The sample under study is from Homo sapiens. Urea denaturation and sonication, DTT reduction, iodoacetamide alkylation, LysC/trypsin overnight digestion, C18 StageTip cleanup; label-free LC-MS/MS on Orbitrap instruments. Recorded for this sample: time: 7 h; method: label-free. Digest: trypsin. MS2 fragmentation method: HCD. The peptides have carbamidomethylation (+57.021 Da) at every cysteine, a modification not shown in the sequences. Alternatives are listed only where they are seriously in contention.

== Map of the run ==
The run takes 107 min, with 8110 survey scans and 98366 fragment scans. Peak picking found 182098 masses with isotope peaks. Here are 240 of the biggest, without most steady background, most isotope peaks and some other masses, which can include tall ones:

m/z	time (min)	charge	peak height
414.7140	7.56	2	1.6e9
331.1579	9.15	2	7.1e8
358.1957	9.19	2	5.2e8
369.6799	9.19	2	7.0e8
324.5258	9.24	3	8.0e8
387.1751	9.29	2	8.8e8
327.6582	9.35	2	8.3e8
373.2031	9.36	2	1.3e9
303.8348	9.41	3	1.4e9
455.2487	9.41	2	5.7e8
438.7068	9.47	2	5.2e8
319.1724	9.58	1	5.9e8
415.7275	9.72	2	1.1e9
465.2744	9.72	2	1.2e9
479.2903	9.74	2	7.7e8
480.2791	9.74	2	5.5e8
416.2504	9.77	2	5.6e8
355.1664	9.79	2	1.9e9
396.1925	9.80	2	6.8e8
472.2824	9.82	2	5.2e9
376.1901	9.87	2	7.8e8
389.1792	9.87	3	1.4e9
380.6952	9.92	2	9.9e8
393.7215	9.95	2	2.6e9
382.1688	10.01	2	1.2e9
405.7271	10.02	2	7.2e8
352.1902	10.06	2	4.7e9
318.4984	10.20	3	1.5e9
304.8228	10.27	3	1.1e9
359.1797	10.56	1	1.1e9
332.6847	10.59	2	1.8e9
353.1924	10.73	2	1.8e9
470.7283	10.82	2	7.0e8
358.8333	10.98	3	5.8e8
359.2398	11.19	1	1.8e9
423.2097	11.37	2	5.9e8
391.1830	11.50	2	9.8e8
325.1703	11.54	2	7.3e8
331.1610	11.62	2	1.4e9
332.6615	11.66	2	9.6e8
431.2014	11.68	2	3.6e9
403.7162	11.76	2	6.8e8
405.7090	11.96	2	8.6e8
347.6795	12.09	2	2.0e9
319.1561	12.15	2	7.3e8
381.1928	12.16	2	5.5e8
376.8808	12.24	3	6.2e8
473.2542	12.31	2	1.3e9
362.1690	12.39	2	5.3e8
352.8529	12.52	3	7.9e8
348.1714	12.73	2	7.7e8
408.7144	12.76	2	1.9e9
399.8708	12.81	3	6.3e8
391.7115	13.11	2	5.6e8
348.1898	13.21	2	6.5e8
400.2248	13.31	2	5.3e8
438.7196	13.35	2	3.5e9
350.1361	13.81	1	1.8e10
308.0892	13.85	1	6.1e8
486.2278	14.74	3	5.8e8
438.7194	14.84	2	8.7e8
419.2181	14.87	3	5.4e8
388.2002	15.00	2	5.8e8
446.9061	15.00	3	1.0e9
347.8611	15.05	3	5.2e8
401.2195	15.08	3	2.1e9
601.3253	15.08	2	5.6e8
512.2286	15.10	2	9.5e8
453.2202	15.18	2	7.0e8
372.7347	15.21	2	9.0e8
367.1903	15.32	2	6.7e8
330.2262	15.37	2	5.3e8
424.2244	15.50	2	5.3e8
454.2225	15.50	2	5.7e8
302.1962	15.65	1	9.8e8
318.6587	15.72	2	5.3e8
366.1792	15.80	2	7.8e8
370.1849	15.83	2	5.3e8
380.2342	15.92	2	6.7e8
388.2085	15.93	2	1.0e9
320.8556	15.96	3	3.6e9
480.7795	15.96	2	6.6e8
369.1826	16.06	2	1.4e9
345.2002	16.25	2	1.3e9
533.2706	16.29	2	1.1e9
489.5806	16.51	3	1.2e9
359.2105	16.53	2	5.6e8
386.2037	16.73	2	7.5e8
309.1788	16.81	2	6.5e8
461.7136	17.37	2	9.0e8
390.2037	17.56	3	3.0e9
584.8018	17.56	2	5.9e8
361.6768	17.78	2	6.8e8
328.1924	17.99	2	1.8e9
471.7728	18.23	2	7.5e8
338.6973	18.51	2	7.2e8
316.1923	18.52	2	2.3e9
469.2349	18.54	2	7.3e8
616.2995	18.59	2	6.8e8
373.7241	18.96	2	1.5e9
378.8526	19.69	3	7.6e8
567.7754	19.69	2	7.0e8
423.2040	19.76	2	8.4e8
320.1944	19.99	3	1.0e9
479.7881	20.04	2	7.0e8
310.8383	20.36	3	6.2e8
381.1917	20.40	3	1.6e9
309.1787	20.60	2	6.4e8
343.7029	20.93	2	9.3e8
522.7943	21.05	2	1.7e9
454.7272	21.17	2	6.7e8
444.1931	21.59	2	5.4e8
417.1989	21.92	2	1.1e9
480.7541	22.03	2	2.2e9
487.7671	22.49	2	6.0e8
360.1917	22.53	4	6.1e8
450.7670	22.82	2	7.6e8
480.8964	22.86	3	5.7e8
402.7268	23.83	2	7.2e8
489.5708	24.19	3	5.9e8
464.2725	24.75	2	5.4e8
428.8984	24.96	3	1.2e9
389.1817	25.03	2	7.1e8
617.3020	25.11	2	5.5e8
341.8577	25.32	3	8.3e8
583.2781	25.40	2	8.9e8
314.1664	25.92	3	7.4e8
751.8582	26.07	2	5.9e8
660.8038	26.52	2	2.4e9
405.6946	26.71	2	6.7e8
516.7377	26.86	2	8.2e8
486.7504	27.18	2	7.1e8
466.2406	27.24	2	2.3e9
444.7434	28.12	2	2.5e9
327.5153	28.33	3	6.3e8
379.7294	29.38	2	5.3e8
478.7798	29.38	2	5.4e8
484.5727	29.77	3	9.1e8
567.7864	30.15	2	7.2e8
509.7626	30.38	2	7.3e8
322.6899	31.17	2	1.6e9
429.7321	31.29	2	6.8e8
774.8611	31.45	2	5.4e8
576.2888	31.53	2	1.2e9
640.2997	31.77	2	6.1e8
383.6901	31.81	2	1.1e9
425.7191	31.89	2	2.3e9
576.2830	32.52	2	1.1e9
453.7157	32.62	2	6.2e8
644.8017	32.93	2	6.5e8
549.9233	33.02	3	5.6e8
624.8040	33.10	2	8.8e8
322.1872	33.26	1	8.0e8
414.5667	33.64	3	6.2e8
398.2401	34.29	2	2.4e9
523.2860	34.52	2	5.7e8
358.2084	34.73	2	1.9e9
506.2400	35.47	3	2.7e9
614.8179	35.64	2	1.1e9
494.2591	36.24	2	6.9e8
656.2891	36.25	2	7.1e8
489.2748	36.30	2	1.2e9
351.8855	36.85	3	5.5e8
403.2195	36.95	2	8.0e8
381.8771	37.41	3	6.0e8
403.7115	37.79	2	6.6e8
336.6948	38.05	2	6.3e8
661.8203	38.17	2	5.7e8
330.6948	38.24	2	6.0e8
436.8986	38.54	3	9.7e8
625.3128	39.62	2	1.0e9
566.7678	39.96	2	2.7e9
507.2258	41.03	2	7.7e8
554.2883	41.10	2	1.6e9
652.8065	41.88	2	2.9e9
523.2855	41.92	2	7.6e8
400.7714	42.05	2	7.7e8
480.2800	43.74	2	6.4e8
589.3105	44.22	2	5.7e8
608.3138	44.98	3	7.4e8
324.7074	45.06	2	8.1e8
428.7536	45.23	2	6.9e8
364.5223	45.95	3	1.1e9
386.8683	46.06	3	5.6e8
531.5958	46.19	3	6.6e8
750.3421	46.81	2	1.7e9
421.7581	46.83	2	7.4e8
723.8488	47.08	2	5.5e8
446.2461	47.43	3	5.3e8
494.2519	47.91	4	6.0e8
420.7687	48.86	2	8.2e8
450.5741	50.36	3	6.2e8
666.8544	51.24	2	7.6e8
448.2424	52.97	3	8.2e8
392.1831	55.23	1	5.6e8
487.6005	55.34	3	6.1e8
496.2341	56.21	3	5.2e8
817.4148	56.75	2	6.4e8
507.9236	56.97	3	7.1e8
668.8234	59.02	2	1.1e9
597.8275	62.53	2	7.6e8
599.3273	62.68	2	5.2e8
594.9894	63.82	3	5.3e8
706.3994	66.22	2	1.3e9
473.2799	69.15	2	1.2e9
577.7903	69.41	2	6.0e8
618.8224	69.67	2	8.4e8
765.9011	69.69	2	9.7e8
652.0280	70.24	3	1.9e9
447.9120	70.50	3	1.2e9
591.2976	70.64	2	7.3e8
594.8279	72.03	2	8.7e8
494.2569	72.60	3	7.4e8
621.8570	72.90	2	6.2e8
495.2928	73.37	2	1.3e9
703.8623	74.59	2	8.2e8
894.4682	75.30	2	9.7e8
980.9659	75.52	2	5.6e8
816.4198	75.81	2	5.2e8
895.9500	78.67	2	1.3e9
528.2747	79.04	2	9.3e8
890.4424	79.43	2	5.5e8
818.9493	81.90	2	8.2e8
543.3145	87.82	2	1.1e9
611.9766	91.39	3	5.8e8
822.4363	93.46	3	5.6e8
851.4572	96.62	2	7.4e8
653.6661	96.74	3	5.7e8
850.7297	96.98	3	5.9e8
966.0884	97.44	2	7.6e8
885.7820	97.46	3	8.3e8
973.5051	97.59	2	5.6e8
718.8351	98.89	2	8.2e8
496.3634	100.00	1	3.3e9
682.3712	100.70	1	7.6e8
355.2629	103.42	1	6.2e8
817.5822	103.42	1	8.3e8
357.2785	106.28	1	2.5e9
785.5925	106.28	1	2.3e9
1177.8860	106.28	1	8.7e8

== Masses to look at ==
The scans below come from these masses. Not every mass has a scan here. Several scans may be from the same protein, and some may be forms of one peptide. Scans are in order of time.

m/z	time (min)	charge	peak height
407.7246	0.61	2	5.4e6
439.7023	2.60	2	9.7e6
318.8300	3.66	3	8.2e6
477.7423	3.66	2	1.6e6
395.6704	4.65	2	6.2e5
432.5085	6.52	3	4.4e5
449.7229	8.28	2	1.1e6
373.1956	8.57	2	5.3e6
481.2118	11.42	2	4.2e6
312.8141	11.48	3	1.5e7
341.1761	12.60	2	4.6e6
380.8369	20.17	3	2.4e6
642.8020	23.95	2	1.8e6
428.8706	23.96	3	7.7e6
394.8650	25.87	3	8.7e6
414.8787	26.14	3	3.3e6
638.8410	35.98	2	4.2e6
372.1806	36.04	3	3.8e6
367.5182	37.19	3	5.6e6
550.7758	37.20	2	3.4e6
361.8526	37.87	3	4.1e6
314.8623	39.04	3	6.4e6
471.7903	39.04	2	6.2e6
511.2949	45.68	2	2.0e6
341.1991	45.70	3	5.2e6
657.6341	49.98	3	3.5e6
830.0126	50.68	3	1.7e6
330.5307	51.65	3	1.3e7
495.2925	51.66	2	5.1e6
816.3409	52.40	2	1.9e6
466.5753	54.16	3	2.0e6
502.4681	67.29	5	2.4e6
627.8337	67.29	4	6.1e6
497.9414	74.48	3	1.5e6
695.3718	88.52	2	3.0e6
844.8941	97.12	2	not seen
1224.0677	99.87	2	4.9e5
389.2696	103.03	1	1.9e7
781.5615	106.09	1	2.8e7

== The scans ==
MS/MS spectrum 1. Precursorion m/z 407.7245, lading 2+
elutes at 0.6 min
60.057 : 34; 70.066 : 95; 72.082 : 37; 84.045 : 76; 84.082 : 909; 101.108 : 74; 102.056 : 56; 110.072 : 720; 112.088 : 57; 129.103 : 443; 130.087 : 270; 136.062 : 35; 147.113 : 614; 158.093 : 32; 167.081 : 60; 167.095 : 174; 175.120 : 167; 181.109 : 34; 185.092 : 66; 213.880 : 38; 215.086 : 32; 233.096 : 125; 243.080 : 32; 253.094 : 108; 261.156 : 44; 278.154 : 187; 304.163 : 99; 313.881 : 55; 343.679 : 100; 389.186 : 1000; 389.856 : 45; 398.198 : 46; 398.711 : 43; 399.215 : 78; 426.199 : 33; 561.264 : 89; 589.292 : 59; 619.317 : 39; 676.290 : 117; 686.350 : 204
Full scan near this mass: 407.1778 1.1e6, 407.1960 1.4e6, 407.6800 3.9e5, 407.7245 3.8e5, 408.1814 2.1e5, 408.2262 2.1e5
Fragment matches:
- 70.07: P immonium
- 84.05: E-H2O immonium
- 84.08: K-NH3 immonium
- 101.11: a1
- 102.06: E immonium
- 129.10: y1-H2O
- 130.09: y1-NH3
- 147.11: y1
- 261.16: y3
- 343.68: y7++
- 399.22: p-NH3++
- 426.20: internal PAQE
- 589.29: y6
- 686.35: y7
Interpretation: KPAQEGGK [98%]
Protein: Nucleolar transcription factor 1 (UBTF, P17480)

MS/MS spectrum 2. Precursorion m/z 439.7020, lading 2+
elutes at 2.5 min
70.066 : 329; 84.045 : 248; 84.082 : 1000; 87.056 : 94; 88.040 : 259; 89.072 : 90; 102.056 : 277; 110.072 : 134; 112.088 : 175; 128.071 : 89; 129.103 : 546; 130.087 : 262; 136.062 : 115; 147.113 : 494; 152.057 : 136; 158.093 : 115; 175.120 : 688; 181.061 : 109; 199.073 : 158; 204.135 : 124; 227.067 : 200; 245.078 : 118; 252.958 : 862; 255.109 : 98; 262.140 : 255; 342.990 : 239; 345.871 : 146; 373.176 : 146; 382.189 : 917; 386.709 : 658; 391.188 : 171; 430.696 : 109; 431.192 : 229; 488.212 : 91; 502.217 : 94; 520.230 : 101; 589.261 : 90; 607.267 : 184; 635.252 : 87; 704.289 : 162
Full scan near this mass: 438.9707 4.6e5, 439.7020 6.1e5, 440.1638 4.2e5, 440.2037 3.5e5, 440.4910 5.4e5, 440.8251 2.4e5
Fragment matches:
- 84.05: E-H2O immonium
- 88.04: a1
- 102.06: E immonium
- 112.09: R-NH3 immonium
- 158.09: y1-NH3
- 175.12: y1
- 255.11: b2-NH3
- 382.19: y6++
- 391.19: y3
- 430.70: p-H2O++
- 431.19: p-NH3++
- 488.21: b4
- 520.23: y4
- 589.26: b5
- 607.27: y5
- 704.29: b6
Interpretation: DRSETDR [99%]
Protein: Probable ATP-dependent RNA helicase DDX17 (DDX17, Q92841)

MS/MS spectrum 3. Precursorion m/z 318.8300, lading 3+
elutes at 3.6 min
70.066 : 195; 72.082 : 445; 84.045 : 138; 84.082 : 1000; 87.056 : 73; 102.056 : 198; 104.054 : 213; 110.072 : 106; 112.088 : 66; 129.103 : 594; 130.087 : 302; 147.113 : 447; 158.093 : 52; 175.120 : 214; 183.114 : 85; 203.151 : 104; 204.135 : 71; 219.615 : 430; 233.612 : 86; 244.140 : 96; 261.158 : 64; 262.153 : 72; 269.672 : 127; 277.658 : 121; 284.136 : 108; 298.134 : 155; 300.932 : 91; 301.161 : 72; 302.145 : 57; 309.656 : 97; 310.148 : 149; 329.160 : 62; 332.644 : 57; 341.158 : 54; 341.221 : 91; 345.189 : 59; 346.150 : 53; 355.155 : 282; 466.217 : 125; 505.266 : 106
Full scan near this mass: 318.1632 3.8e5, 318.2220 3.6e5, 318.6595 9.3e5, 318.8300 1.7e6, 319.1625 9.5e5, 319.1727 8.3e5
Fragment matches:
- 72.08: V immonium
- 84.05: E-H2O immonium
- 84.08: K-NH3 immonium
- 87.06: N immonium
- 102.06: E immonium
- 110.07: H immonium
- 112.09: R-NH3 immonium
- 129.10: y1-H2O
- 130.09: y1-NH3
- 147.11: y1
- 233.61: b4++
- 298.13: b5++
- 301.16: a3
- 329.16: b3
- 346.15: b6-H2O++
- 355.16: b6++
- 466.22: b4
Interpretation: GRDHENVK [99%]
Protein: Peptidyl-prolyl cis-trans isomerase G (PPIG, Q13427)

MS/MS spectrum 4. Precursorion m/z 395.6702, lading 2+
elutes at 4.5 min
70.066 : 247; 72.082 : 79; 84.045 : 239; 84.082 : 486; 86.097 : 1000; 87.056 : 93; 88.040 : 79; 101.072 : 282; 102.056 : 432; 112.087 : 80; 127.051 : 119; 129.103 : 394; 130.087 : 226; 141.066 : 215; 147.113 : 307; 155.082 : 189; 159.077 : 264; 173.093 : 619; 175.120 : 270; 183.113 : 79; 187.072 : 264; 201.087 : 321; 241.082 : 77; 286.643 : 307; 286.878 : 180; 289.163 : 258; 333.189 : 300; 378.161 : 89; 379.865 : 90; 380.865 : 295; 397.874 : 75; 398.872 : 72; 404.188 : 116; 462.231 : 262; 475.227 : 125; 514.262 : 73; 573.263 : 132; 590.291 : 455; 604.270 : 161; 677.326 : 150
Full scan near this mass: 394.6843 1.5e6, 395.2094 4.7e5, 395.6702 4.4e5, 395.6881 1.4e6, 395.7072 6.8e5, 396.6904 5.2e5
Fragment matches:
- 84.05: E-H2O immonium
- 88.04: D immonium
- 102.06: E immonium
- 112.09: R-NH3 immonium
- 159.08: a2
- 175.12: y1
- 187.07: b2
- 289.16: y3
- 404.19: y4
- 475.23: y5
- 604.27: y6
Interpretation: GEEADGGR [99%]
Protein: Zinc finger CCHC domain-containing protein 3 (ZCCHC3, Q9NUD5)

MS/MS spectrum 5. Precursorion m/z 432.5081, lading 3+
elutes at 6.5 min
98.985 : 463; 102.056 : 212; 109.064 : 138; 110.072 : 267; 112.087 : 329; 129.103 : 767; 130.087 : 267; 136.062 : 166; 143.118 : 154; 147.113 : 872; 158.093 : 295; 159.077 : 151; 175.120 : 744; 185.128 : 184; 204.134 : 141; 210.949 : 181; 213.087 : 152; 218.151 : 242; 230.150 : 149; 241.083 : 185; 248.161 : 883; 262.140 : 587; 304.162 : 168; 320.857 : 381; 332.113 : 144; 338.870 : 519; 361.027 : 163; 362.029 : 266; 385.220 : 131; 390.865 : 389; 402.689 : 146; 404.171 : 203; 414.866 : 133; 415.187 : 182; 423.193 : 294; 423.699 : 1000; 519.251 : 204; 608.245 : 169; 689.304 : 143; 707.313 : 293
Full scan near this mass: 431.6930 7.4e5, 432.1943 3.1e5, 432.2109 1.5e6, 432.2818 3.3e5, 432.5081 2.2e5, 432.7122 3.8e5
Fragment matches:
- 110.07: H immonium
- 112.09: R-NH3 immonium
- 158.09: y1-NH3
- 175.12: y1
- 519.25: y4
Interpretation: THM(+15.99)SGSCTQDR [60%]
Protein: Zinc finger CCHC domain-containing protein 3 (ZCCHC3, Q9NUD5), if the peptide is right

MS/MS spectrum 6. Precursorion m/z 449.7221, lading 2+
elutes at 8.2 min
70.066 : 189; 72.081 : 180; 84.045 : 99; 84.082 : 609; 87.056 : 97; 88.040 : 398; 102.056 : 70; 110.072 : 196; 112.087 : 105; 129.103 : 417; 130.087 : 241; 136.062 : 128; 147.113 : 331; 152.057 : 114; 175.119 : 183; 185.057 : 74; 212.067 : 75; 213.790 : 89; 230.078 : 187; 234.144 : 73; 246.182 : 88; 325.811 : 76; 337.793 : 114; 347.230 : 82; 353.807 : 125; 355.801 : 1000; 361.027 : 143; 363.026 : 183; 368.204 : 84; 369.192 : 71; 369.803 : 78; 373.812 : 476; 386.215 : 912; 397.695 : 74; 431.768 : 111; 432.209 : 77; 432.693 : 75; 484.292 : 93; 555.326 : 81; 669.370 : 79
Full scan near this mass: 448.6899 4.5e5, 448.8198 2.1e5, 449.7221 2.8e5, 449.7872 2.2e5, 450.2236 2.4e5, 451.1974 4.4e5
Fragment matches:
- 72.08: V immonium
- 84.08: K-NH3 immonium
- 87.06: N immonium
- 88.04: a1
- 110.07: H immonium
- 129.10: y1-H2O
- 130.09: y1-NH3
- 147.11: y1
- 212.07: b2-H2O
- 230.08: b2
- 246.18: y2
- 347.23: y3
- 484.29: y4
- 555.33: y5
- 669.37: y6
Interpretation: DNNAHTVK [99%]
Protein: Exportin-6 (XPO6, Q96QU8)

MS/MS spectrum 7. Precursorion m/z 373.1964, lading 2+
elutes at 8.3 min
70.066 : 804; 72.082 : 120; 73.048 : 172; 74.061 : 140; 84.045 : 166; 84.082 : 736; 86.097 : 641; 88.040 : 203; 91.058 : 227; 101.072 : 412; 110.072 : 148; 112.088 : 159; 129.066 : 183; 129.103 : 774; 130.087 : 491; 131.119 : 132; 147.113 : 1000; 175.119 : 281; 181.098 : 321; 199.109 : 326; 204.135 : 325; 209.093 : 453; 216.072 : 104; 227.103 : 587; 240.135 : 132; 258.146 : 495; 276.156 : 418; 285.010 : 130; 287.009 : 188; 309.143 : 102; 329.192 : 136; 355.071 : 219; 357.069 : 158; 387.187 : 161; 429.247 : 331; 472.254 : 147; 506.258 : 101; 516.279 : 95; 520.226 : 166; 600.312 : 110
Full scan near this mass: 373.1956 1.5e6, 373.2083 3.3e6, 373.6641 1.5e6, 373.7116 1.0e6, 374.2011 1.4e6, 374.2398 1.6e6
Fragment matches:
- 70.07: P immonium
- 74.06: T immonium
- 84.05: Q-NH3 immonium
- 84.08: K-NH3 immonium
- 101.07: a2
- 129.07: b2
- 129.10: y1-H2O
- 130.09: y1-NH3
- 147.11: y1
- 258.15: y2-NH3
- 429.25: y4
- 516.28: y5
Interpretation: GATSPGQK [98%]
Protein: WD repeat-containing protein 43 (WDR43, Q15061)

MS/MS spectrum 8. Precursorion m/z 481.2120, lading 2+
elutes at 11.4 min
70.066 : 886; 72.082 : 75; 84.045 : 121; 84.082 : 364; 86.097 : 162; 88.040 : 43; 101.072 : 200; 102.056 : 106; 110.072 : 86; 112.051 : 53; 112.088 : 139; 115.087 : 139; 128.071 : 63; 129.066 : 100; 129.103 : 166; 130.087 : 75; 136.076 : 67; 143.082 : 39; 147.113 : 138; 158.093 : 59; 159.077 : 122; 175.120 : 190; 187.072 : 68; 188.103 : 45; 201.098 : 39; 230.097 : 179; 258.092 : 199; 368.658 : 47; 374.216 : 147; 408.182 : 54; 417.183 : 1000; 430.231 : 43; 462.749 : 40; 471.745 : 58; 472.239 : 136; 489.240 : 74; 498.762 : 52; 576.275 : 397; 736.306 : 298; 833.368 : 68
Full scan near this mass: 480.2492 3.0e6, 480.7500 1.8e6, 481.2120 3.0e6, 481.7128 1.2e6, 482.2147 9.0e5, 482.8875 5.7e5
Fragment matches:
- 70.07: P immonium
- 88.04: D immonium
- 101.07: a2
- 112.09: R-NH3 immonium
- 115.09: internal AA-CO
- 129.07: b2
- 143.08: internal AA
- 158.09: y1-NH3
- 159.08: internal DA-CO
- 175.12: y1
- 187.07: internal DA
- 230.10: internal PC-CO
- 258.09: internal PC
- 368.66: y7++
- 374.22: y4
- 408.18: y8-H2O++
- 417.18: y8++
- 489.24: y5
- 576.28: y6
- 736.31: y7
Interpretation: GAPCSDAAGR [99%]
Protein: Di-N-acetylchitobiase (CTBS, Q01459)

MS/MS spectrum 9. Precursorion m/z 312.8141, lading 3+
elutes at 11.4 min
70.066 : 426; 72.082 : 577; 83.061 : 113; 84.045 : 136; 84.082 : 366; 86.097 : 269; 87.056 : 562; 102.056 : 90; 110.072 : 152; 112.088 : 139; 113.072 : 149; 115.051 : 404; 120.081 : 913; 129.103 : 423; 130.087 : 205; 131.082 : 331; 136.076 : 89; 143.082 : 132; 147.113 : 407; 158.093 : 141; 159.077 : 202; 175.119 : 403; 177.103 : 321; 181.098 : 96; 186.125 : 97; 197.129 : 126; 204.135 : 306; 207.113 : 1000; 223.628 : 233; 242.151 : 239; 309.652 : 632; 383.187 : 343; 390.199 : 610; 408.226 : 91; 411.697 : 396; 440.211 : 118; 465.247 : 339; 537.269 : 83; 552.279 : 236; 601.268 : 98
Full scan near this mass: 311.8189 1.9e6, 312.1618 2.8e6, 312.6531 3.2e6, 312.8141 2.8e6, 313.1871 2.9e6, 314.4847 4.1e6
Fragment matches:
- 87.06: a2
- 112.09: R-NH3 immonium
- 115.05: b2
- 120.08: F immonium
- 158.09: y1-NH3
- 175.12: y1
- 223.63: y3++
- 309.65: y5++
- 383.19: y6++
- 411.70: y7++
- 440.21: y8++
- 601.27: y5-NH3
Interpretation: GGGFGDRDR [99%]
Protein: Probable ATP-dependent RNA helicase DDX17 (DDX17, Q92841)

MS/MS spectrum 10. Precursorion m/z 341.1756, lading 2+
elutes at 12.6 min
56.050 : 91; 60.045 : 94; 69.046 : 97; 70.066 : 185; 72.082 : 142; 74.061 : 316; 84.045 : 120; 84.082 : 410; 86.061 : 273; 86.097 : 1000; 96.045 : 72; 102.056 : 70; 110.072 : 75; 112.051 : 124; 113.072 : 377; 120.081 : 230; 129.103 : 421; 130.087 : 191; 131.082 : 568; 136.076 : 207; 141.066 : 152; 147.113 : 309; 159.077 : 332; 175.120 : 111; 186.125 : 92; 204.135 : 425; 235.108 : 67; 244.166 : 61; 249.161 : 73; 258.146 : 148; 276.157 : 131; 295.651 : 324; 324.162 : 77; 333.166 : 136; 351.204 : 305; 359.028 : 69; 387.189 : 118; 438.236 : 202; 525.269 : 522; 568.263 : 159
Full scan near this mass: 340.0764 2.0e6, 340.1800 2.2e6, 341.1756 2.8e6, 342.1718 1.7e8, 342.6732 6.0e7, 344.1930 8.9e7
Fragment matches: none
Interpretation: none found

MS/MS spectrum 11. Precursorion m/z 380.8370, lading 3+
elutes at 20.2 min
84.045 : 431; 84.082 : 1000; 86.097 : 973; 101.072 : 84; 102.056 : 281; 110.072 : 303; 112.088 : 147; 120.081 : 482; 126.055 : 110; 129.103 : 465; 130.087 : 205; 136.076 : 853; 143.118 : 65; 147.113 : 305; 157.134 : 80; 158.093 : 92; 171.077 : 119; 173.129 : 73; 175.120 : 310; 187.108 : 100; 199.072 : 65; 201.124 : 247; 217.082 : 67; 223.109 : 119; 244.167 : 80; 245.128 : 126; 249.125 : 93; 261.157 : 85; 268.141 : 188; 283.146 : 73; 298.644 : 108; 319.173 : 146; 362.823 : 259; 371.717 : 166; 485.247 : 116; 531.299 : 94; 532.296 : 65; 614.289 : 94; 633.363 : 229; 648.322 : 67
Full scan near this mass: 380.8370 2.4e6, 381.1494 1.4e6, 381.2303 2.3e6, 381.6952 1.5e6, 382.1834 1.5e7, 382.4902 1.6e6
Fragment matches:
- 84.05: E-H2O immonium
- 84.08: K-NH3 immonium
- 102.06: a1
- 110.07: H immonium
- 120.08: F immonium
- 129.10: y1-H2O
- 130.09: y1-NH3
- 136.08: Y immonium
- 147.11: y1
- 199.07: b2-H2O
- 217.08: b2
- 261.16: y2
- 298.64: y5-H2O++
- 485.25: y4
- 614.29: y5
Interpretation: ESYFESHNK [99%]
Protein: Peregrin (BRPF1, P55201)

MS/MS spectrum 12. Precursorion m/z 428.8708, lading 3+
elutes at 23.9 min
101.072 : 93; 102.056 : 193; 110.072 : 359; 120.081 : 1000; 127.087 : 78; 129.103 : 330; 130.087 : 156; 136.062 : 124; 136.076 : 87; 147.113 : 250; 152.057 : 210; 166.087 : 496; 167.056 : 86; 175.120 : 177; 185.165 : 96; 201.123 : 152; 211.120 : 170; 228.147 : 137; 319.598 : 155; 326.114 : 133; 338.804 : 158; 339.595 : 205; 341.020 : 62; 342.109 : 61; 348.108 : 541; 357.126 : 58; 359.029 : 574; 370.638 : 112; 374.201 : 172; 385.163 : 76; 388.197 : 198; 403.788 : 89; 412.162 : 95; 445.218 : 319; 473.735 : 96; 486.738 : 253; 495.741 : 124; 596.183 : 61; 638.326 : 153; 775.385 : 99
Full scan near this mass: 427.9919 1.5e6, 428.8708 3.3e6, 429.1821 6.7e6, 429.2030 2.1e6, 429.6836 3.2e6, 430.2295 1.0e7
Fragment matches:
- 102.06: E immonium
- 110.07: H immonium
- 120.08: F immonium
- 166.09: y1
- 211.12: b2-NH3
- 228.15: b2
- 388.20: b7++
- 445.22: b8++
- 486.74: b9-H2O++
- 495.74: b9++
- 638.33: b6
- 775.39: b7
Interpretation: ARPPSEHNTEF [99%]
Protein: Unconventional myosin-If (MYO1F, O00160)

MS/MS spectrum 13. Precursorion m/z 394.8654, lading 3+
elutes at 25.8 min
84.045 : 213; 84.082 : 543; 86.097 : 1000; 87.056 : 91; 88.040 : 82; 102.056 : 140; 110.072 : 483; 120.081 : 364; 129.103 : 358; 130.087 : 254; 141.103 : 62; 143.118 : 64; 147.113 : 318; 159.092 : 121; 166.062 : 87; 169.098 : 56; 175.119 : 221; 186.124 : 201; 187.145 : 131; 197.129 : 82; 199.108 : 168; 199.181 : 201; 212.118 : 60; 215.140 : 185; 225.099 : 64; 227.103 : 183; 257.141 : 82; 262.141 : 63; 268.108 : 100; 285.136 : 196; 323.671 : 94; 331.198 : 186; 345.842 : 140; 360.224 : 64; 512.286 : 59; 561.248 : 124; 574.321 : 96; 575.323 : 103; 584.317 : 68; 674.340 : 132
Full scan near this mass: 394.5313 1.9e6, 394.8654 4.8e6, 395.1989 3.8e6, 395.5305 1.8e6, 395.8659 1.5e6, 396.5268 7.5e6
Fragment matches:
- 84.05: Q-NH3 immonium
- 84.08: K-NH3 immonium
- 87.06: N immonium
- 110.07: H immonium
- 120.08: F immonium
- 129.10: y1-H2O
- 130.09: y1-NH3
- 147.11: y1
- 159.09: W immonium
- 227.10: b3-H2O++
- 257.14: a2
- 285.14: b2
- 345.84: y8+++
- 360.22: y3
- 584.32: y5
Interpretation: FHWQSHNVK [99%]
Protein: Unconventional myosin-If (MYO1F, O00160)

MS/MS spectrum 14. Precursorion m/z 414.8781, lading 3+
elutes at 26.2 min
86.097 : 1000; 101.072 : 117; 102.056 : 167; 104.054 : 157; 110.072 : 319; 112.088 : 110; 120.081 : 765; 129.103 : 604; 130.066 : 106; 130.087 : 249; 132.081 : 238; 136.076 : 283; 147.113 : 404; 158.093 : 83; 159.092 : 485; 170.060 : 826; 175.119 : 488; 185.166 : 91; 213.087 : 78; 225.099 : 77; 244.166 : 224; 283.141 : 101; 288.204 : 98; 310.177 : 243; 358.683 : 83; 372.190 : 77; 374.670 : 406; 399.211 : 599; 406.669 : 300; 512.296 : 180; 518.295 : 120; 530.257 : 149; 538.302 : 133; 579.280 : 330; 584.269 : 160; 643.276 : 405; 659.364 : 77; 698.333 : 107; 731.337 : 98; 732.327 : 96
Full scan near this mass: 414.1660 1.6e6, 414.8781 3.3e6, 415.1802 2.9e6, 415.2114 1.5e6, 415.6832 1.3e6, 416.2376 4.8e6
Fragment matches:
- 86.10: L/I immonium
- 101.07: Q immonium
- 110.07: H immonium
- 112.09: R-NH3 immonium
- 120.08: F immonium
- 158.09: y1-NH3
- 175.12: y1
- 372.19: b3
- 399.21: y3
- 512.30: y4
- 584.27: b5
- 659.36: y5
- 731.34: b6
Interpretation: KDQPDFISHR [99%]
Protein: DmX-like protein 2 (DMXL2, Q8TDJ6)

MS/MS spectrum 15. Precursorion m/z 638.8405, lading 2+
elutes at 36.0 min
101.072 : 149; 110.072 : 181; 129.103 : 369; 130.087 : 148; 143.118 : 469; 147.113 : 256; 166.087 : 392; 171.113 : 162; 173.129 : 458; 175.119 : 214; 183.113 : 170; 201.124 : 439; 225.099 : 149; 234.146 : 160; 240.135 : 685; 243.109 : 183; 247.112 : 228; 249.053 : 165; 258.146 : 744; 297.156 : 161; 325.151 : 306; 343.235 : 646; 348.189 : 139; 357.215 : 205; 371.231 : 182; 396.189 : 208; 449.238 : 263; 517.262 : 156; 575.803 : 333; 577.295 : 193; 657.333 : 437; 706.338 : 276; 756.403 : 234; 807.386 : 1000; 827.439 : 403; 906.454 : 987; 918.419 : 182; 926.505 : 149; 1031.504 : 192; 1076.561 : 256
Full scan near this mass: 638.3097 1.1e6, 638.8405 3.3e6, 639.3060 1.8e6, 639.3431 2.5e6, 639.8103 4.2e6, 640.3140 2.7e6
Fragment matches:
- 101.07: Q immonium
- 129.10: y1-H2O
- 130.09: y1-NH3
- 143.12: internal GI-CO
- 147.11: y1
- 171.11: internal GI
- 173.13: a2
- 183.11: b2-H2O
- 201.12: b2
- 234.15: y2
- 240.14: b3-H2O
- 258.15: b3
- 343.24: a4
- 348.19: y3
- 357.22: internal SGIV
- 371.23: b4
- 449.24: y4
- 577.30: y5
- 706.34: y6
- 807.39: y7
- 906.45: y8
- 1076.56: y10
Interpretation: LSGIVTEQTNSK [99%]
Protein: DmX-like protein 2 (DMXL2, Q8TDJ6)

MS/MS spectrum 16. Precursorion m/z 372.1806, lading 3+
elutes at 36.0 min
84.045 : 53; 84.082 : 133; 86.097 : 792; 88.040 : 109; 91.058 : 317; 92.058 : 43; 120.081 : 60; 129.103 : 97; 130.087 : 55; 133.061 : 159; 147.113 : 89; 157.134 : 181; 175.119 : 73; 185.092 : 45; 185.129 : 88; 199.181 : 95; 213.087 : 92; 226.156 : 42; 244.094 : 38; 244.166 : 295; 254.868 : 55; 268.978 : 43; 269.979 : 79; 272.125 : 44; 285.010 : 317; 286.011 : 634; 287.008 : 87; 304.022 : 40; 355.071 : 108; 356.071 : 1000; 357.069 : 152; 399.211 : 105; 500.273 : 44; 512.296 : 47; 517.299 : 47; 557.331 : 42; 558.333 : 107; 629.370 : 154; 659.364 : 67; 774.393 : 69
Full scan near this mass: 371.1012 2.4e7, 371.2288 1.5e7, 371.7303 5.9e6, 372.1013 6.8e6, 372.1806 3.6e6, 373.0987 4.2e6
Against scan 14, this peptide measures about 128.09 Da lighter. Shared peaks include scan 14's y1, y3, y4 and y5. Moved by the same mass: scan 14's b3 to 244.09 (b2 here).
Fragment matches:
- 84.05: Q-NH3 immonium
- 86.10: L/I immonium
- 88.04: a1
- 120.08: F immonium
- 175.12: y1
- 244.09: b2
- 399.21: y3
- 512.30: y4
- 659.36: y5
- 774.39: y6
Interpretation: DQPDFISHR [99%]
Protein: DmX-like protein 2 (DMXL2, Q8TDJ6)

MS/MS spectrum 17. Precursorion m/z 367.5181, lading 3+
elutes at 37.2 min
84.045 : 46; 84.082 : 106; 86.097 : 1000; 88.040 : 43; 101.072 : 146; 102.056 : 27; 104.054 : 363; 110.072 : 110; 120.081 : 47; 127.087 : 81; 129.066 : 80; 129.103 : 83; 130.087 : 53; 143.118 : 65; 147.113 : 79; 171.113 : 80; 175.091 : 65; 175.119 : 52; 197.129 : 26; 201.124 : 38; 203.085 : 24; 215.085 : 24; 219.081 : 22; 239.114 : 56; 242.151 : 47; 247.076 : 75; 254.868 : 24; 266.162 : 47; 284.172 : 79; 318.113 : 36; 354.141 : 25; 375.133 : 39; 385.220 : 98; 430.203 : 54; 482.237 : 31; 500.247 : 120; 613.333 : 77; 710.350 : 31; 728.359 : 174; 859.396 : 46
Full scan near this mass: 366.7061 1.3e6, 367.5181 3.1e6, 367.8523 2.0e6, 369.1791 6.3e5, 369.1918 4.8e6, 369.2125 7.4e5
Fragment matches:
- 84.08: K-NH3 immonium
- 86.10: L/I immonium
- 88.04: D immonium
- 101.07: internal GA-CO
- 104.05: M immonium
- 110.07: H immonium
- 129.07: internal GA
- 129.10: y1-H2O
- 130.09: y1-NH3
- 143.12: a2
- 147.11: y1
- 171.11: b2
- 175.09: internal AM-CO
- 203.09: internal AM
- 219.08: internal MD-CO
- 239.11: internal TH
- 242.15: b3
- 247.08: internal MD
- 266.16: y2-H2O
- 284.17: y2
- 318.11: internal AMD
- 354.14: internal DTH
- 375.13: internal GAMD
- 385.22: y3
- 430.20: y7++
- 482.24: y4-H2O
- 500.25: y4
- 613.33: y5
- 710.35: y6-H2O
- 728.36: y6
- 859.40: y7
Interpretation: LGAMDIDTHK [99%]
Protein: WD repeat-containing protein 43 (WDR43, Q15061)

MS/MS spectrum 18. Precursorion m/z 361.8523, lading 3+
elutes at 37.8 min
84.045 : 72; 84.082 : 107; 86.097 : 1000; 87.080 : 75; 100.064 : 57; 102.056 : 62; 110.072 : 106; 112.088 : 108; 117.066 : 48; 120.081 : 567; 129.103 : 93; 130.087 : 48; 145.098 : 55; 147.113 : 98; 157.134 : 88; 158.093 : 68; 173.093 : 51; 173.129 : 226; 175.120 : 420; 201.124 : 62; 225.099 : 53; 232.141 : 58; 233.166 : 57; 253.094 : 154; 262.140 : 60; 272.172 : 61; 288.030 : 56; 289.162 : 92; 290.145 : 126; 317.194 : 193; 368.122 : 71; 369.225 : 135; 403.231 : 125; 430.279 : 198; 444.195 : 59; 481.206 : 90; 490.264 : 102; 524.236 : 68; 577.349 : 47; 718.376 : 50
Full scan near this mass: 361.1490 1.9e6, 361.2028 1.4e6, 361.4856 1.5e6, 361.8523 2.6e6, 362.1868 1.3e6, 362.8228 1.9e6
Fragment matches:
- 86.10: L/I immonium
- 110.07: H immonium
- 112.09: R-NH3 immonium
- 158.09: y1-NH3
- 175.12: y1
- 201.12: a2
- 225.10: internal DH-CO
- 253.09: internal DH
- 290.15: y2
- 368.12: internal DHD
- 403.23: y3
- 481.21: b4
- 490.26: y4
- 718.38: y6
Interpretation: LDHDLSLDR [99%]
Protein: DmX-like protein 2 (DMXL2, Q8TDJ6)

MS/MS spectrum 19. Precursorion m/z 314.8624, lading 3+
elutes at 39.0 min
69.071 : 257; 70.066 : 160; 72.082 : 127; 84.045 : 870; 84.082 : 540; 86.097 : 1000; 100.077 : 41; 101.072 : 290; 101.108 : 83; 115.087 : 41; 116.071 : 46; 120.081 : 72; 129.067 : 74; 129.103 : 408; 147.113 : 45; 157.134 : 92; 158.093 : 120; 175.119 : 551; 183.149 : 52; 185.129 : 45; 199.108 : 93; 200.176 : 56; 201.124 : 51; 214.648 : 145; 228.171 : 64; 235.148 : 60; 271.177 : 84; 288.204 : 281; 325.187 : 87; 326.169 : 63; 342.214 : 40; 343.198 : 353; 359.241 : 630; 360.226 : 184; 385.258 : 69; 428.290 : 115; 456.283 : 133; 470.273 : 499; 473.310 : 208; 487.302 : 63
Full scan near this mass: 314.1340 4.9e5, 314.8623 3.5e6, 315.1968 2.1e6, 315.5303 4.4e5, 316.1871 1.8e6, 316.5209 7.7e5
Fragment matches:
- 72.08: V immonium
- 84.05: Q-NH3 immonium
- 84.08: K-NH3 immonium
- 86.10: L/I immonium
- 101.07: Q immonium
- 101.11: a1
- 157.13: internal AL-CO
- 158.09: y1-NH3
- 175.12: y1
- 185.13: internal AL
- 200.18: a2
- 228.17: b2
- 271.18: y2-NH3
- 288.20: y2
- 325.19: b3-H2O
- 326.17: b3-NH3
- 342.21: y3-NH3
- 343.20: b3
- 359.24: y3
- 428.29: a4
- 456.28: b4
- 470.27: y4-NH3
- 487.30: y4
Interpretation: KVDIQALR [99%]
Protein: Unconventional myosin-If (MYO1F, O00160)

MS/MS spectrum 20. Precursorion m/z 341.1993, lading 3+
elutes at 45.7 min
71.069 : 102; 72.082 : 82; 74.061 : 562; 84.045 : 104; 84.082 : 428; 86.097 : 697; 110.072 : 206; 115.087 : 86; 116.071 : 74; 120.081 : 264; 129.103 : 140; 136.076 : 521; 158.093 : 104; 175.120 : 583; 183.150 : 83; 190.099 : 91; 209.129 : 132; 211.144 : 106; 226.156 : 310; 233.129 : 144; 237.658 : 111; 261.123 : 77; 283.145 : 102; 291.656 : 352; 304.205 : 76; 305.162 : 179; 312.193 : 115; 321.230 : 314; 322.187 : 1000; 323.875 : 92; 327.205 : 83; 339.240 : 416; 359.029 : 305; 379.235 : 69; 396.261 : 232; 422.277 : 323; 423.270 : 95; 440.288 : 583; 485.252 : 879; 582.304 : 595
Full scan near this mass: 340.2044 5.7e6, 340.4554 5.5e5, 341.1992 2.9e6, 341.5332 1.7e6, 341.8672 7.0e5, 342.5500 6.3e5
Fragment matches:
- 74.06: T immonium
- 84.08: K-NH3 immonium
- 86.10: L/I immonium
- 120.08: F immonium
- 136.08: Y immonium
- 158.09: y1-NH3
- 175.12: y1
- 183.15: internal PL-CO
- 209.13: b2-NH3
- 211.14: internal PL
- 226.16: b2
- 233.13: internal PY-CO
- 261.12: internal PY
- 283.15: y4-NH3++
- 291.66: y4++
- 305.16: y2-NH3
- 312.19: internal PLT
- 321.23: b3-H2O
- 322.19: y2
- 339.24: b3
- 422.28: b4-H2O
- 440.29: b4
- 485.25: y3
- 582.30: y4
Interpretation: KPLTPYFR [99%]
Protein: Nucleolar transcription factor 1 (UBTF, P17480)

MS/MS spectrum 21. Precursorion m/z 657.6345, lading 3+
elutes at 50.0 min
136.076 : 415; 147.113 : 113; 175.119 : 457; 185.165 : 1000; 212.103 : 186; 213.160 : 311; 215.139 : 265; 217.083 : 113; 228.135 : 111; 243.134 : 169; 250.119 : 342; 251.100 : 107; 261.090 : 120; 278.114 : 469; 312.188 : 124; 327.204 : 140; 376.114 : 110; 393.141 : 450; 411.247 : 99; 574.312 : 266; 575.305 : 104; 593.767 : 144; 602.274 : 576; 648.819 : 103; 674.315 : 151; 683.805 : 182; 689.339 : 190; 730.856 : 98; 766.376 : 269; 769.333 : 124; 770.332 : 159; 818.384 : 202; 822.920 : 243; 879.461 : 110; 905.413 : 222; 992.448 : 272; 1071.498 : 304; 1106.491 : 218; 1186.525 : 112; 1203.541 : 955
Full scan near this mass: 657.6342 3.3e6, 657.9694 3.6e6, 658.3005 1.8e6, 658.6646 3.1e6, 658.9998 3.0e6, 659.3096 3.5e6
Fragment matches:
- 136.08: Y immonium
- 175.12: y1
- 185.17: a2
- 212.10: internal PN
- 213.16: b2
- 217.08: internal SE
- 228.14: internal IN
- 250.12: internal NY-CO
- 278.11: internal NY
- 327.20: b3
- 393.14: internal NYD
- 411.25: y3
- 574.31: y4
- 593.77: y10-NH3++
- 602.27: y10++
- 683.81: y11++
- 689.34: y5
- 818.38: y6
- 905.41: y7
- 992.45: y8
- 1106.49: y9
- 1186.53: y10-NH3
- 1203.54: y10
Interpretation: VINYDYPNSSEDYVHR [99%]
Protein: Probable ATP-dependent RNA helicase DDX17 (DDX17, Q92841)

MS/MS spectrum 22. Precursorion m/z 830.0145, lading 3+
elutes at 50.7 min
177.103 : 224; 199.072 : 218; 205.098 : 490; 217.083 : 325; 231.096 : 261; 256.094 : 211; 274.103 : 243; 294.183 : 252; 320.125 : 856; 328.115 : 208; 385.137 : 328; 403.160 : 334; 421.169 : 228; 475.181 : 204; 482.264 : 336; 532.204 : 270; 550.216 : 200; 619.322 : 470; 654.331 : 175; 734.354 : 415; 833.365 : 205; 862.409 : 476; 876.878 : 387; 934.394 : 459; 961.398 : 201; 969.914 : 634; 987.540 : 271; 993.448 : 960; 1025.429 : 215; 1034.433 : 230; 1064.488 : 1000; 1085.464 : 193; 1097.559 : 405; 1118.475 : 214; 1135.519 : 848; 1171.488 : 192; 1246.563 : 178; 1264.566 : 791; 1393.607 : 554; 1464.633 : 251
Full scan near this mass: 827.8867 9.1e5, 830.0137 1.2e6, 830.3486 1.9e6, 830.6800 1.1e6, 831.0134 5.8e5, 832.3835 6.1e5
Fragment matches:
- 177.10: a2
- 199.07: internal DT-H2O
- 205.10: b2
- 217.08: internal DT
- 231.10: internal TE
- 256.09: internal GDT-H2O
- 274.10: internal GDT
- 294.18: y2
- 320.13: b3
- 403.16: b4-H2O
- 421.17: b4
- 482.26: y4
- 532.20: b5-H2O
- 550.22: b5
- 619.32: y5
- 734.35: y6
- 833.37: y15++
- 862.41: y7
- 876.88: y16++
- 934.39: y17++
- 961.40: y18-NH3++
- 969.91: y18++
- 993.45: y8
- 1025.43: y19-H2O++
- 1034.43: y19++
- 1064.49: y9
- 1135.52: y10
- 1246.56: y11-H2O
- 1264.57: y11
- 1393.61: y12
- 1464.63: y13
Interpretation: FGDTEADSSNAEEAAMQDHSTFK [99%]
Protein: DmX-like protein 2 (DMXL2, Q8TDJ6)

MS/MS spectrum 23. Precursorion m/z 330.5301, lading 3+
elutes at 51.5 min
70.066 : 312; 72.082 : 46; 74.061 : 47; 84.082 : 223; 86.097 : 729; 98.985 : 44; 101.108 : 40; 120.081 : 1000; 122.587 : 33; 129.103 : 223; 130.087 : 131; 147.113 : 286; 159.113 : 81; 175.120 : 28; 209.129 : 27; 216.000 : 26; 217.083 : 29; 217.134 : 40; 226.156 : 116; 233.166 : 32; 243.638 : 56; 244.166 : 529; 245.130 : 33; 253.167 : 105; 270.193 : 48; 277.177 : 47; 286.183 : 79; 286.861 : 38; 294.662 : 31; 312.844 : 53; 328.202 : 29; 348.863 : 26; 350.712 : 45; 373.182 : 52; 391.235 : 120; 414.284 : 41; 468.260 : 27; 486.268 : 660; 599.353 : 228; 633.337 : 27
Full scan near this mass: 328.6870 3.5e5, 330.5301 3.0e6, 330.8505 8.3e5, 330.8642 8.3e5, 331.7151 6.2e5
Fragment matches:
- 70.07: P immonium
- 74.06: y1++
- 84.08: K-NH3 immonium
- 86.10: L/I immonium
- 101.11: K immonium
- 120.08: F immonium
- 122.59: y2++
- 129.10: y1-H2O
- 130.09: y1-NH3
- 147.11: y1
- 217.08: internal TD
- 217.13: internal FP-CO
- 226.16: y2-H2O
- 243.64: b4++
- 244.17: y2
- 245.13: internal FP
- 253.17: b2-NH3
- 270.19: b2
- 373.18: internal RTD
- 391.24: y3
- 468.26: b4-H2O
- 486.27: b4
- 599.35: b5
Interpretation: LRTDLFPK [99%]
Protein: Serglycin (SRGN, P10124)

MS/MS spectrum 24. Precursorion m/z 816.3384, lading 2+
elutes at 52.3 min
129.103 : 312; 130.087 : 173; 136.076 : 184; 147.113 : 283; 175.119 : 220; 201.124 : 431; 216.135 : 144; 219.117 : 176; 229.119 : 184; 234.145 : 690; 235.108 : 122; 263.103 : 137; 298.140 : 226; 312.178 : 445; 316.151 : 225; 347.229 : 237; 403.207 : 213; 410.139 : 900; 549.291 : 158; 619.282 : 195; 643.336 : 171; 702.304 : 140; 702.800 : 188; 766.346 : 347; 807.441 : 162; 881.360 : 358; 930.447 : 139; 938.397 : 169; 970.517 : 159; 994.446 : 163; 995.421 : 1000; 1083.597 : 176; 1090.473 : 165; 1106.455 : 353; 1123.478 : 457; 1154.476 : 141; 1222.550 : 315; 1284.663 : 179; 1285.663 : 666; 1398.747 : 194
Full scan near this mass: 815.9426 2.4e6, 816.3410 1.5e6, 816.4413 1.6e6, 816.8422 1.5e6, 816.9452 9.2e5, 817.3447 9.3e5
Fragment matches:
- 175.12: y1
- 235.11: a2
- 263.10: b2
- 403.21: y4
- 410.14: b3
- 619.28: y6
- 766.35: y7
- 938.40: y9
- 995.42: y10
- 1106.46: y11-NH3
- 1123.48: y11
- 1222.55: y12
Interpretation: DFM(+15.99)VQGGDFSEGNGR [99%]
Protein: Peptidyl-prolyl cis-trans isomerase G (PPIG, Q13427)

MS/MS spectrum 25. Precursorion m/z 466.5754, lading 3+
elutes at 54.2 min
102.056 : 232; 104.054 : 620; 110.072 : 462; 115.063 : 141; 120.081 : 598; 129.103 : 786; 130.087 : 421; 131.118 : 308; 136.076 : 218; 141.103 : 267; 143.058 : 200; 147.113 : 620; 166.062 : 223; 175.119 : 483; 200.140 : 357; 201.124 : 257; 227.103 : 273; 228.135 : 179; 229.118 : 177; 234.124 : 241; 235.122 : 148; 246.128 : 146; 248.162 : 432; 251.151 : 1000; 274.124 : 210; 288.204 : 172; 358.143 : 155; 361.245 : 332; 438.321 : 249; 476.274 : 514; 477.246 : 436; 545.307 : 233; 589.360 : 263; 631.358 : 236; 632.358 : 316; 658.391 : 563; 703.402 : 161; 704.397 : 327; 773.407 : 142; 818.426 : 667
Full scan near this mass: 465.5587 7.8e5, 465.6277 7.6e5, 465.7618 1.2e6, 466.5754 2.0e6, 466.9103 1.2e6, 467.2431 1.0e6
Fragment matches:
- 102.06: E immonium
- 104.05: M immonium
- 110.07: H immonium
- 129.10: y1-H2O
- 130.09: y1-NH3
- 147.11: y1
- 248.16: y2
- 251.15: b2
- 358.14: internal PEM
- 361.25: y3
- 476.27: y4
- 477.25: b4
- 589.36: y5
- 703.40: y6
- 773.41: y7-NH3
Interpretation: LHPEMSNLDLTK [99%]
Protein: Nucleolar transcription factor 1 (UBTF, P17480)

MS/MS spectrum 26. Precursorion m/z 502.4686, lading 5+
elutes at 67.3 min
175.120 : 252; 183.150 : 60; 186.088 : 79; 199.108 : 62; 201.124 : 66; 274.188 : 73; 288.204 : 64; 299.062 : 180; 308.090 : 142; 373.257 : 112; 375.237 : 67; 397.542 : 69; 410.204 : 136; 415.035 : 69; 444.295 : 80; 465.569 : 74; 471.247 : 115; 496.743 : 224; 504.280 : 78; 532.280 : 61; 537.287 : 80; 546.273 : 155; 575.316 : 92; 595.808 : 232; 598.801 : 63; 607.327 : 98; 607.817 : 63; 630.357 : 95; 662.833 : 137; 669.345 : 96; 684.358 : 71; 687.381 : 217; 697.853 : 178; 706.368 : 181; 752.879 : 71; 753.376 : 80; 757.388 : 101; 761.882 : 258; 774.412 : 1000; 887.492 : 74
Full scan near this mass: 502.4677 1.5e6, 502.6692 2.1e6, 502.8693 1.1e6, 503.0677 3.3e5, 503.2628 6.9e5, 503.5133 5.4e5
Fragment matches:
- 175.12: y1
- 186.09: internal GQ
- 199.11: b2
- 201.12: internal IS
- 274.19: y2
- 373.26: y3
- 397.54: b11+++
- 465.57: b13+++
- 496.74: b9++
- 546.27: b10++
- 595.81: b11++
- 630.36: y5
- 669.35: b12++
- 687.38: y6
- 697.85: b13++
- 752.88: b14-H2O++
- 753.38: b14-NH3++
- 757.39: y7-NH3
- 761.88: b14++
- 774.41: y7
- 887.49: y8
Interpretation: PTPHLDGHHVVFGQVISGQEVVR [99%]
Protein: Peptidyl-prolyl cis-trans isomerase G (PPIG, Q13427)

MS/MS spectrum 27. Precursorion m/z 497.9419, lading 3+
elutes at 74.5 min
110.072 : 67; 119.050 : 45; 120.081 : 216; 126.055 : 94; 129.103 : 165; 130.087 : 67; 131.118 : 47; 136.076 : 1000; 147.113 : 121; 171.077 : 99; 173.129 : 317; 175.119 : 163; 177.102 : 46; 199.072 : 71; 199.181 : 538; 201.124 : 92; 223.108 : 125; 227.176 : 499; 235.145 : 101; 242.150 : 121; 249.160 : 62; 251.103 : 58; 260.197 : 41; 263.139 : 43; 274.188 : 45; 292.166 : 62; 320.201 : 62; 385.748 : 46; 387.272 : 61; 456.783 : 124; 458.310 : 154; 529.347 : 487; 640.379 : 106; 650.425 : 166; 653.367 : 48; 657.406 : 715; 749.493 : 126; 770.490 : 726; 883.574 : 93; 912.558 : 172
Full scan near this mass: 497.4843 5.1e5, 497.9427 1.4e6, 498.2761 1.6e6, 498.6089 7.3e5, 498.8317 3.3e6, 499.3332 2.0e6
Fragment matches:
- 129.10: y1-H2O
- 130.09: y1-NH3
- 136.08: Y immonium
- 147.11: y1
- 199.07: b2-H2O
- 260.20: y2
- 456.78: y7++
- 650.43: y5
- 749.49: y6
- 912.56: y7
Interpretation: ESYSIYVYKVLK [90%]
Protein: Histone H2B type 1-J (H2BC11, P06899) (or a close relative)

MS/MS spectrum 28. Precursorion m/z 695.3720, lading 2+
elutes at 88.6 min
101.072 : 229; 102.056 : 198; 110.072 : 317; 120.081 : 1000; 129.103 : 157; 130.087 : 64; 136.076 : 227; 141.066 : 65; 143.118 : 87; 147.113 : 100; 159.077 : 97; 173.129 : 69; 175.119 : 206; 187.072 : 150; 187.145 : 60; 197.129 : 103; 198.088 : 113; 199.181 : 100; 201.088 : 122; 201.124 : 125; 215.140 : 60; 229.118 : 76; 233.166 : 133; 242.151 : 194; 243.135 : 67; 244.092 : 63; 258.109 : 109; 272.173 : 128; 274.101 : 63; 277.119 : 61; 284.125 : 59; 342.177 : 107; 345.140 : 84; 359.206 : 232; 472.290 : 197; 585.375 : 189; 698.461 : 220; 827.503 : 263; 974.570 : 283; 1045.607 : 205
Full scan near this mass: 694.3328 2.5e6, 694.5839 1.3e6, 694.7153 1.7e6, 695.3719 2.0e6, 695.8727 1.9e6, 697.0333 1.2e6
Fragment matches:
- 102.06: E immonium
- 120.08: F immonium
- 141.07: b2-H2O
- 159.08: b2
- 173.13: internal LS-CO
- 175.12: y1
- 187.07: internal GQ(+0.98)
- 198.09: b3-H2O
- 201.09: internal Q(+0.98)A
- 201.12: internal LS
- 215.14: internal EL-CO
- 243.14: internal EL
- 258.11: internal GQ(+0.98)A
- 272.17: y2
- 277.12: internal FE
- 342.18: y3-NH3
- 345.14: b4
- 359.21: y3
- 472.29: y4
- 585.38: y5
- 698.46: y6
- 827.50: y7
- 974.57: y8
- 1045.61: y9
Interpretation: ASGQ(+0.98)AFELILSPR [99%]
Protein: Stathmin (STMN1, P16949)

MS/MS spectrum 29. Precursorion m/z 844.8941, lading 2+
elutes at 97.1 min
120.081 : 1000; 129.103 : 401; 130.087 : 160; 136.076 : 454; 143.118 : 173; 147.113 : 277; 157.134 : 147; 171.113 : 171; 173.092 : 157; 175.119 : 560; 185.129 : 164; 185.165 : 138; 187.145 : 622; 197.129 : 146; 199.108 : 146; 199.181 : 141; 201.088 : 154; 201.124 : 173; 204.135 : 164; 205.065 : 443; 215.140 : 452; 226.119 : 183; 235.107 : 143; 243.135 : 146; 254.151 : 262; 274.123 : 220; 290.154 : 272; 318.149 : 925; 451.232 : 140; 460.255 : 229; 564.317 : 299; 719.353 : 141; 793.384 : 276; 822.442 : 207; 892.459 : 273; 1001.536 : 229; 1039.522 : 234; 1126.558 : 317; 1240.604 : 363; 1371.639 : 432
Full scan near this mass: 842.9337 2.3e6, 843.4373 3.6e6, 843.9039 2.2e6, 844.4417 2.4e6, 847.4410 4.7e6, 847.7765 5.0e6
Fragment matches:
- 120.08: F immonium
- 143.12: internal GI-CO
- 171.11: internal GI
- 175.12: y1
- 205.07: b2
- 235.11: internal SF
- 254.15: b3-CH4SO
- 290.15: a3
- 318.15: b3
- 451.23: y3
- 564.32: y4
- 793.38: y6
- 892.46: y7
- 1039.52: y8
- 1126.56: y9
- 1240.60: y10
- 1371.64: y11
Interpretation: M(+15.99)GIMNSFVNDIFER [99%]
Protein: Histone H2B type 1-J (H2BC11, P06899) (or a close relative)

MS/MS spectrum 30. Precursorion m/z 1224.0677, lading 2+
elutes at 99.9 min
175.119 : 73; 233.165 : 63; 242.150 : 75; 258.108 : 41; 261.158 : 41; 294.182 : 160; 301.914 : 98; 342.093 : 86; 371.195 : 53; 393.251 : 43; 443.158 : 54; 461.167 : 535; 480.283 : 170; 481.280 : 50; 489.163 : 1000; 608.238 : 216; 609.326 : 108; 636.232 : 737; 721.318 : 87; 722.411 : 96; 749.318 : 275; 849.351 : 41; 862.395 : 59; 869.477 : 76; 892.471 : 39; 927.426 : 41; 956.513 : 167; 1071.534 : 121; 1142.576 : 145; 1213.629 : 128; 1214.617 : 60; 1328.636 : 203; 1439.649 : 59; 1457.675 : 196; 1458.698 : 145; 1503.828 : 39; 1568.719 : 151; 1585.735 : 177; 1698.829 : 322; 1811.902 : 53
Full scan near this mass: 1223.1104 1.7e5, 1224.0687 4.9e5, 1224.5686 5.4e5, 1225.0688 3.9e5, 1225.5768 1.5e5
Fragment matches:
- 233.17: internal FI-CO
- 242.15: internal LQ
- 258.11: internal QE
- 261.16: internal FI
- 294.18: y2
- 342.09: b3
- 371.20: internal LQE
- 393.25: y3
- 461.17: a4
- 480.28: y4
- 489.16: b4
- 608.24: a5
- 609.33: y5
- 636.23: b5
- 721.32: a6
- 722.41: y6
- 749.32: b6
- 862.40: b7
- 869.48: y7
- 956.51: y8
- 1071.53: y9
- 1142.58: y10
- 1213.63: y11
- 1328.64: y12
- 1457.68: y13
- 1568.72: y14-NH3
- 1585.74: y14
- 1698.83: y15
- 1811.90: y16
Interpretation: (-17.03)-QDDFFILQEDAADSFLESVFK [99%]
Protein: Unconventional myosin-If (MYO1F, O00160)

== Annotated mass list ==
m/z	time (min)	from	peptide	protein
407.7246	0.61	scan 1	KPAQEGGK	UBTF
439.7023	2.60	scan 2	DRSETDR	DDX17
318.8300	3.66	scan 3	GRDHENVK	PPIG
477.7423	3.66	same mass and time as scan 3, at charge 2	GRDHENVK	PPIG
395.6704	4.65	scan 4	GEEADGGR	ZCCHC3
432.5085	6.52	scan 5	THM(+15.99)SGSCTQDR (uncertain)	ZCCHC3, if the peptide is right
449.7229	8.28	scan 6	DNNAHTVK	XPO6
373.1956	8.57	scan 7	GATSPGQK	WDR43
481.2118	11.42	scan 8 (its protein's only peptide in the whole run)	GAPCSDAAGR	CTBS (rests on one peptide)
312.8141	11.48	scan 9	GGGFGDRDR	DDX17
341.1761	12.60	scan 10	no label	-
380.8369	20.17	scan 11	ESYFESHNK	BRPF1
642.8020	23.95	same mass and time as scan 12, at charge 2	ARPPSEHNTEF	MYO1F
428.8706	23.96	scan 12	ARPPSEHNTEF	MYO1F
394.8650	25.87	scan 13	FHWQSHNVK	MYO1F
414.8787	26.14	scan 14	KDQPDFISHR	DMXL2
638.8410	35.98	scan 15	LSGIVTEQTNSK	DMXL2
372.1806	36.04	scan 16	DQPDFISHR	DMXL2
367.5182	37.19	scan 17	LGAMDIDTHK	WDR43
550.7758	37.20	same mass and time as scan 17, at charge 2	LGAMDIDTHK	WDR43
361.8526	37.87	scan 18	LDHDLSLDR	DMXL2
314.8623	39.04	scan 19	KVDIQALR	MYO1F
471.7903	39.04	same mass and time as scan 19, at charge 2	KVDIQALR	MYO1F
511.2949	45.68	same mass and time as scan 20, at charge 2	KPLTPYFR	UBTF
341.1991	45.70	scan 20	KPLTPYFR	UBTF
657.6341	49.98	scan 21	VINYDYPNSSEDYVHR	DDX17
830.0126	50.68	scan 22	FGDTEADSSNAEEAAMQDHSTFK	DMXL2
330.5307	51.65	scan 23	LRTDLFPK	SRGN
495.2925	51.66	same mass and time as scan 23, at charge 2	LRTDLFPK	SRGN
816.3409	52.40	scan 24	DFM(+15.99)VQGGDFSEGNGR	PPIG
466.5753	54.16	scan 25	LHPEMSNLDLTK	UBTF
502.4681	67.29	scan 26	PTPHLDGHHVVFGQVISGQEVVR	PPIG
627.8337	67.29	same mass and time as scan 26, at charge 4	PTPHLDGHHVVFGQVISGQEVVR	PPIG
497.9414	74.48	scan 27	ESYSIYVYKVLK	H2BC11 (or a close relative)
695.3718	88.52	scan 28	ASGQ(+0.98)AFELILSPR	STMN1
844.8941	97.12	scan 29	M(+15.99)GIMNSFVNDIFER	H2BC11 (or a close relative)
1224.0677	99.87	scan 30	(-17.03)-QDDFFILQEDAADSFLESVFK	MYO1F
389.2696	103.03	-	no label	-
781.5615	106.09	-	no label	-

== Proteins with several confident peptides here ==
- Scans 1, 20 and 25: 3 peptides of Nucleolar transcription factor 1 (UBTF, P17480). These scans cover residues 114-121, 133-144 and 394-401 of its 764 residues.
- Scans 2, 9 and 21: 3 peptides of Probable ATP-dependent RNA helicase DDX17 (DDX17, Q92841). These scans cover residues 82-90, 490-505 and 604-610 of its 729 residues.
- Scans 3, 24 and 26: 3 peptides of Peptidyl-prolyl cis-trans isomerase G (PPIG, Q13427). These scans cover residues 71-85, 130-152 and 491-498 of its 754 residues.
- Scans 7 and 17: 2 peptides of WD repeat-containing protein 43 (WDR43, Q15061). These scans cover residues 442-451 and 587-594 of its 677 residues.
- Scans 12, 13, 19 and 30: 4 peptides of Unconventional myosin-If (MYO1F, O00160). These scans cover residues 7-15, 813-820, 828-848 and 997-1007 of its 1098 residues.
- Scans 14, 15, 16, 18 and 22: 5 peptides of DmX-like protein 2 (DMXL2, Q8TDJ6). These scans cover residues 446-454, 1197-1208, 1280-1302 and 1921-1930 of its 3036 residues.
- Scans 27 and 29: 2 peptides of Histone H2B type 1-J (H2BC11, P06899). These scans cover residues 36-47 and 60-73 of its 126 residues. Each could also come from a close relative.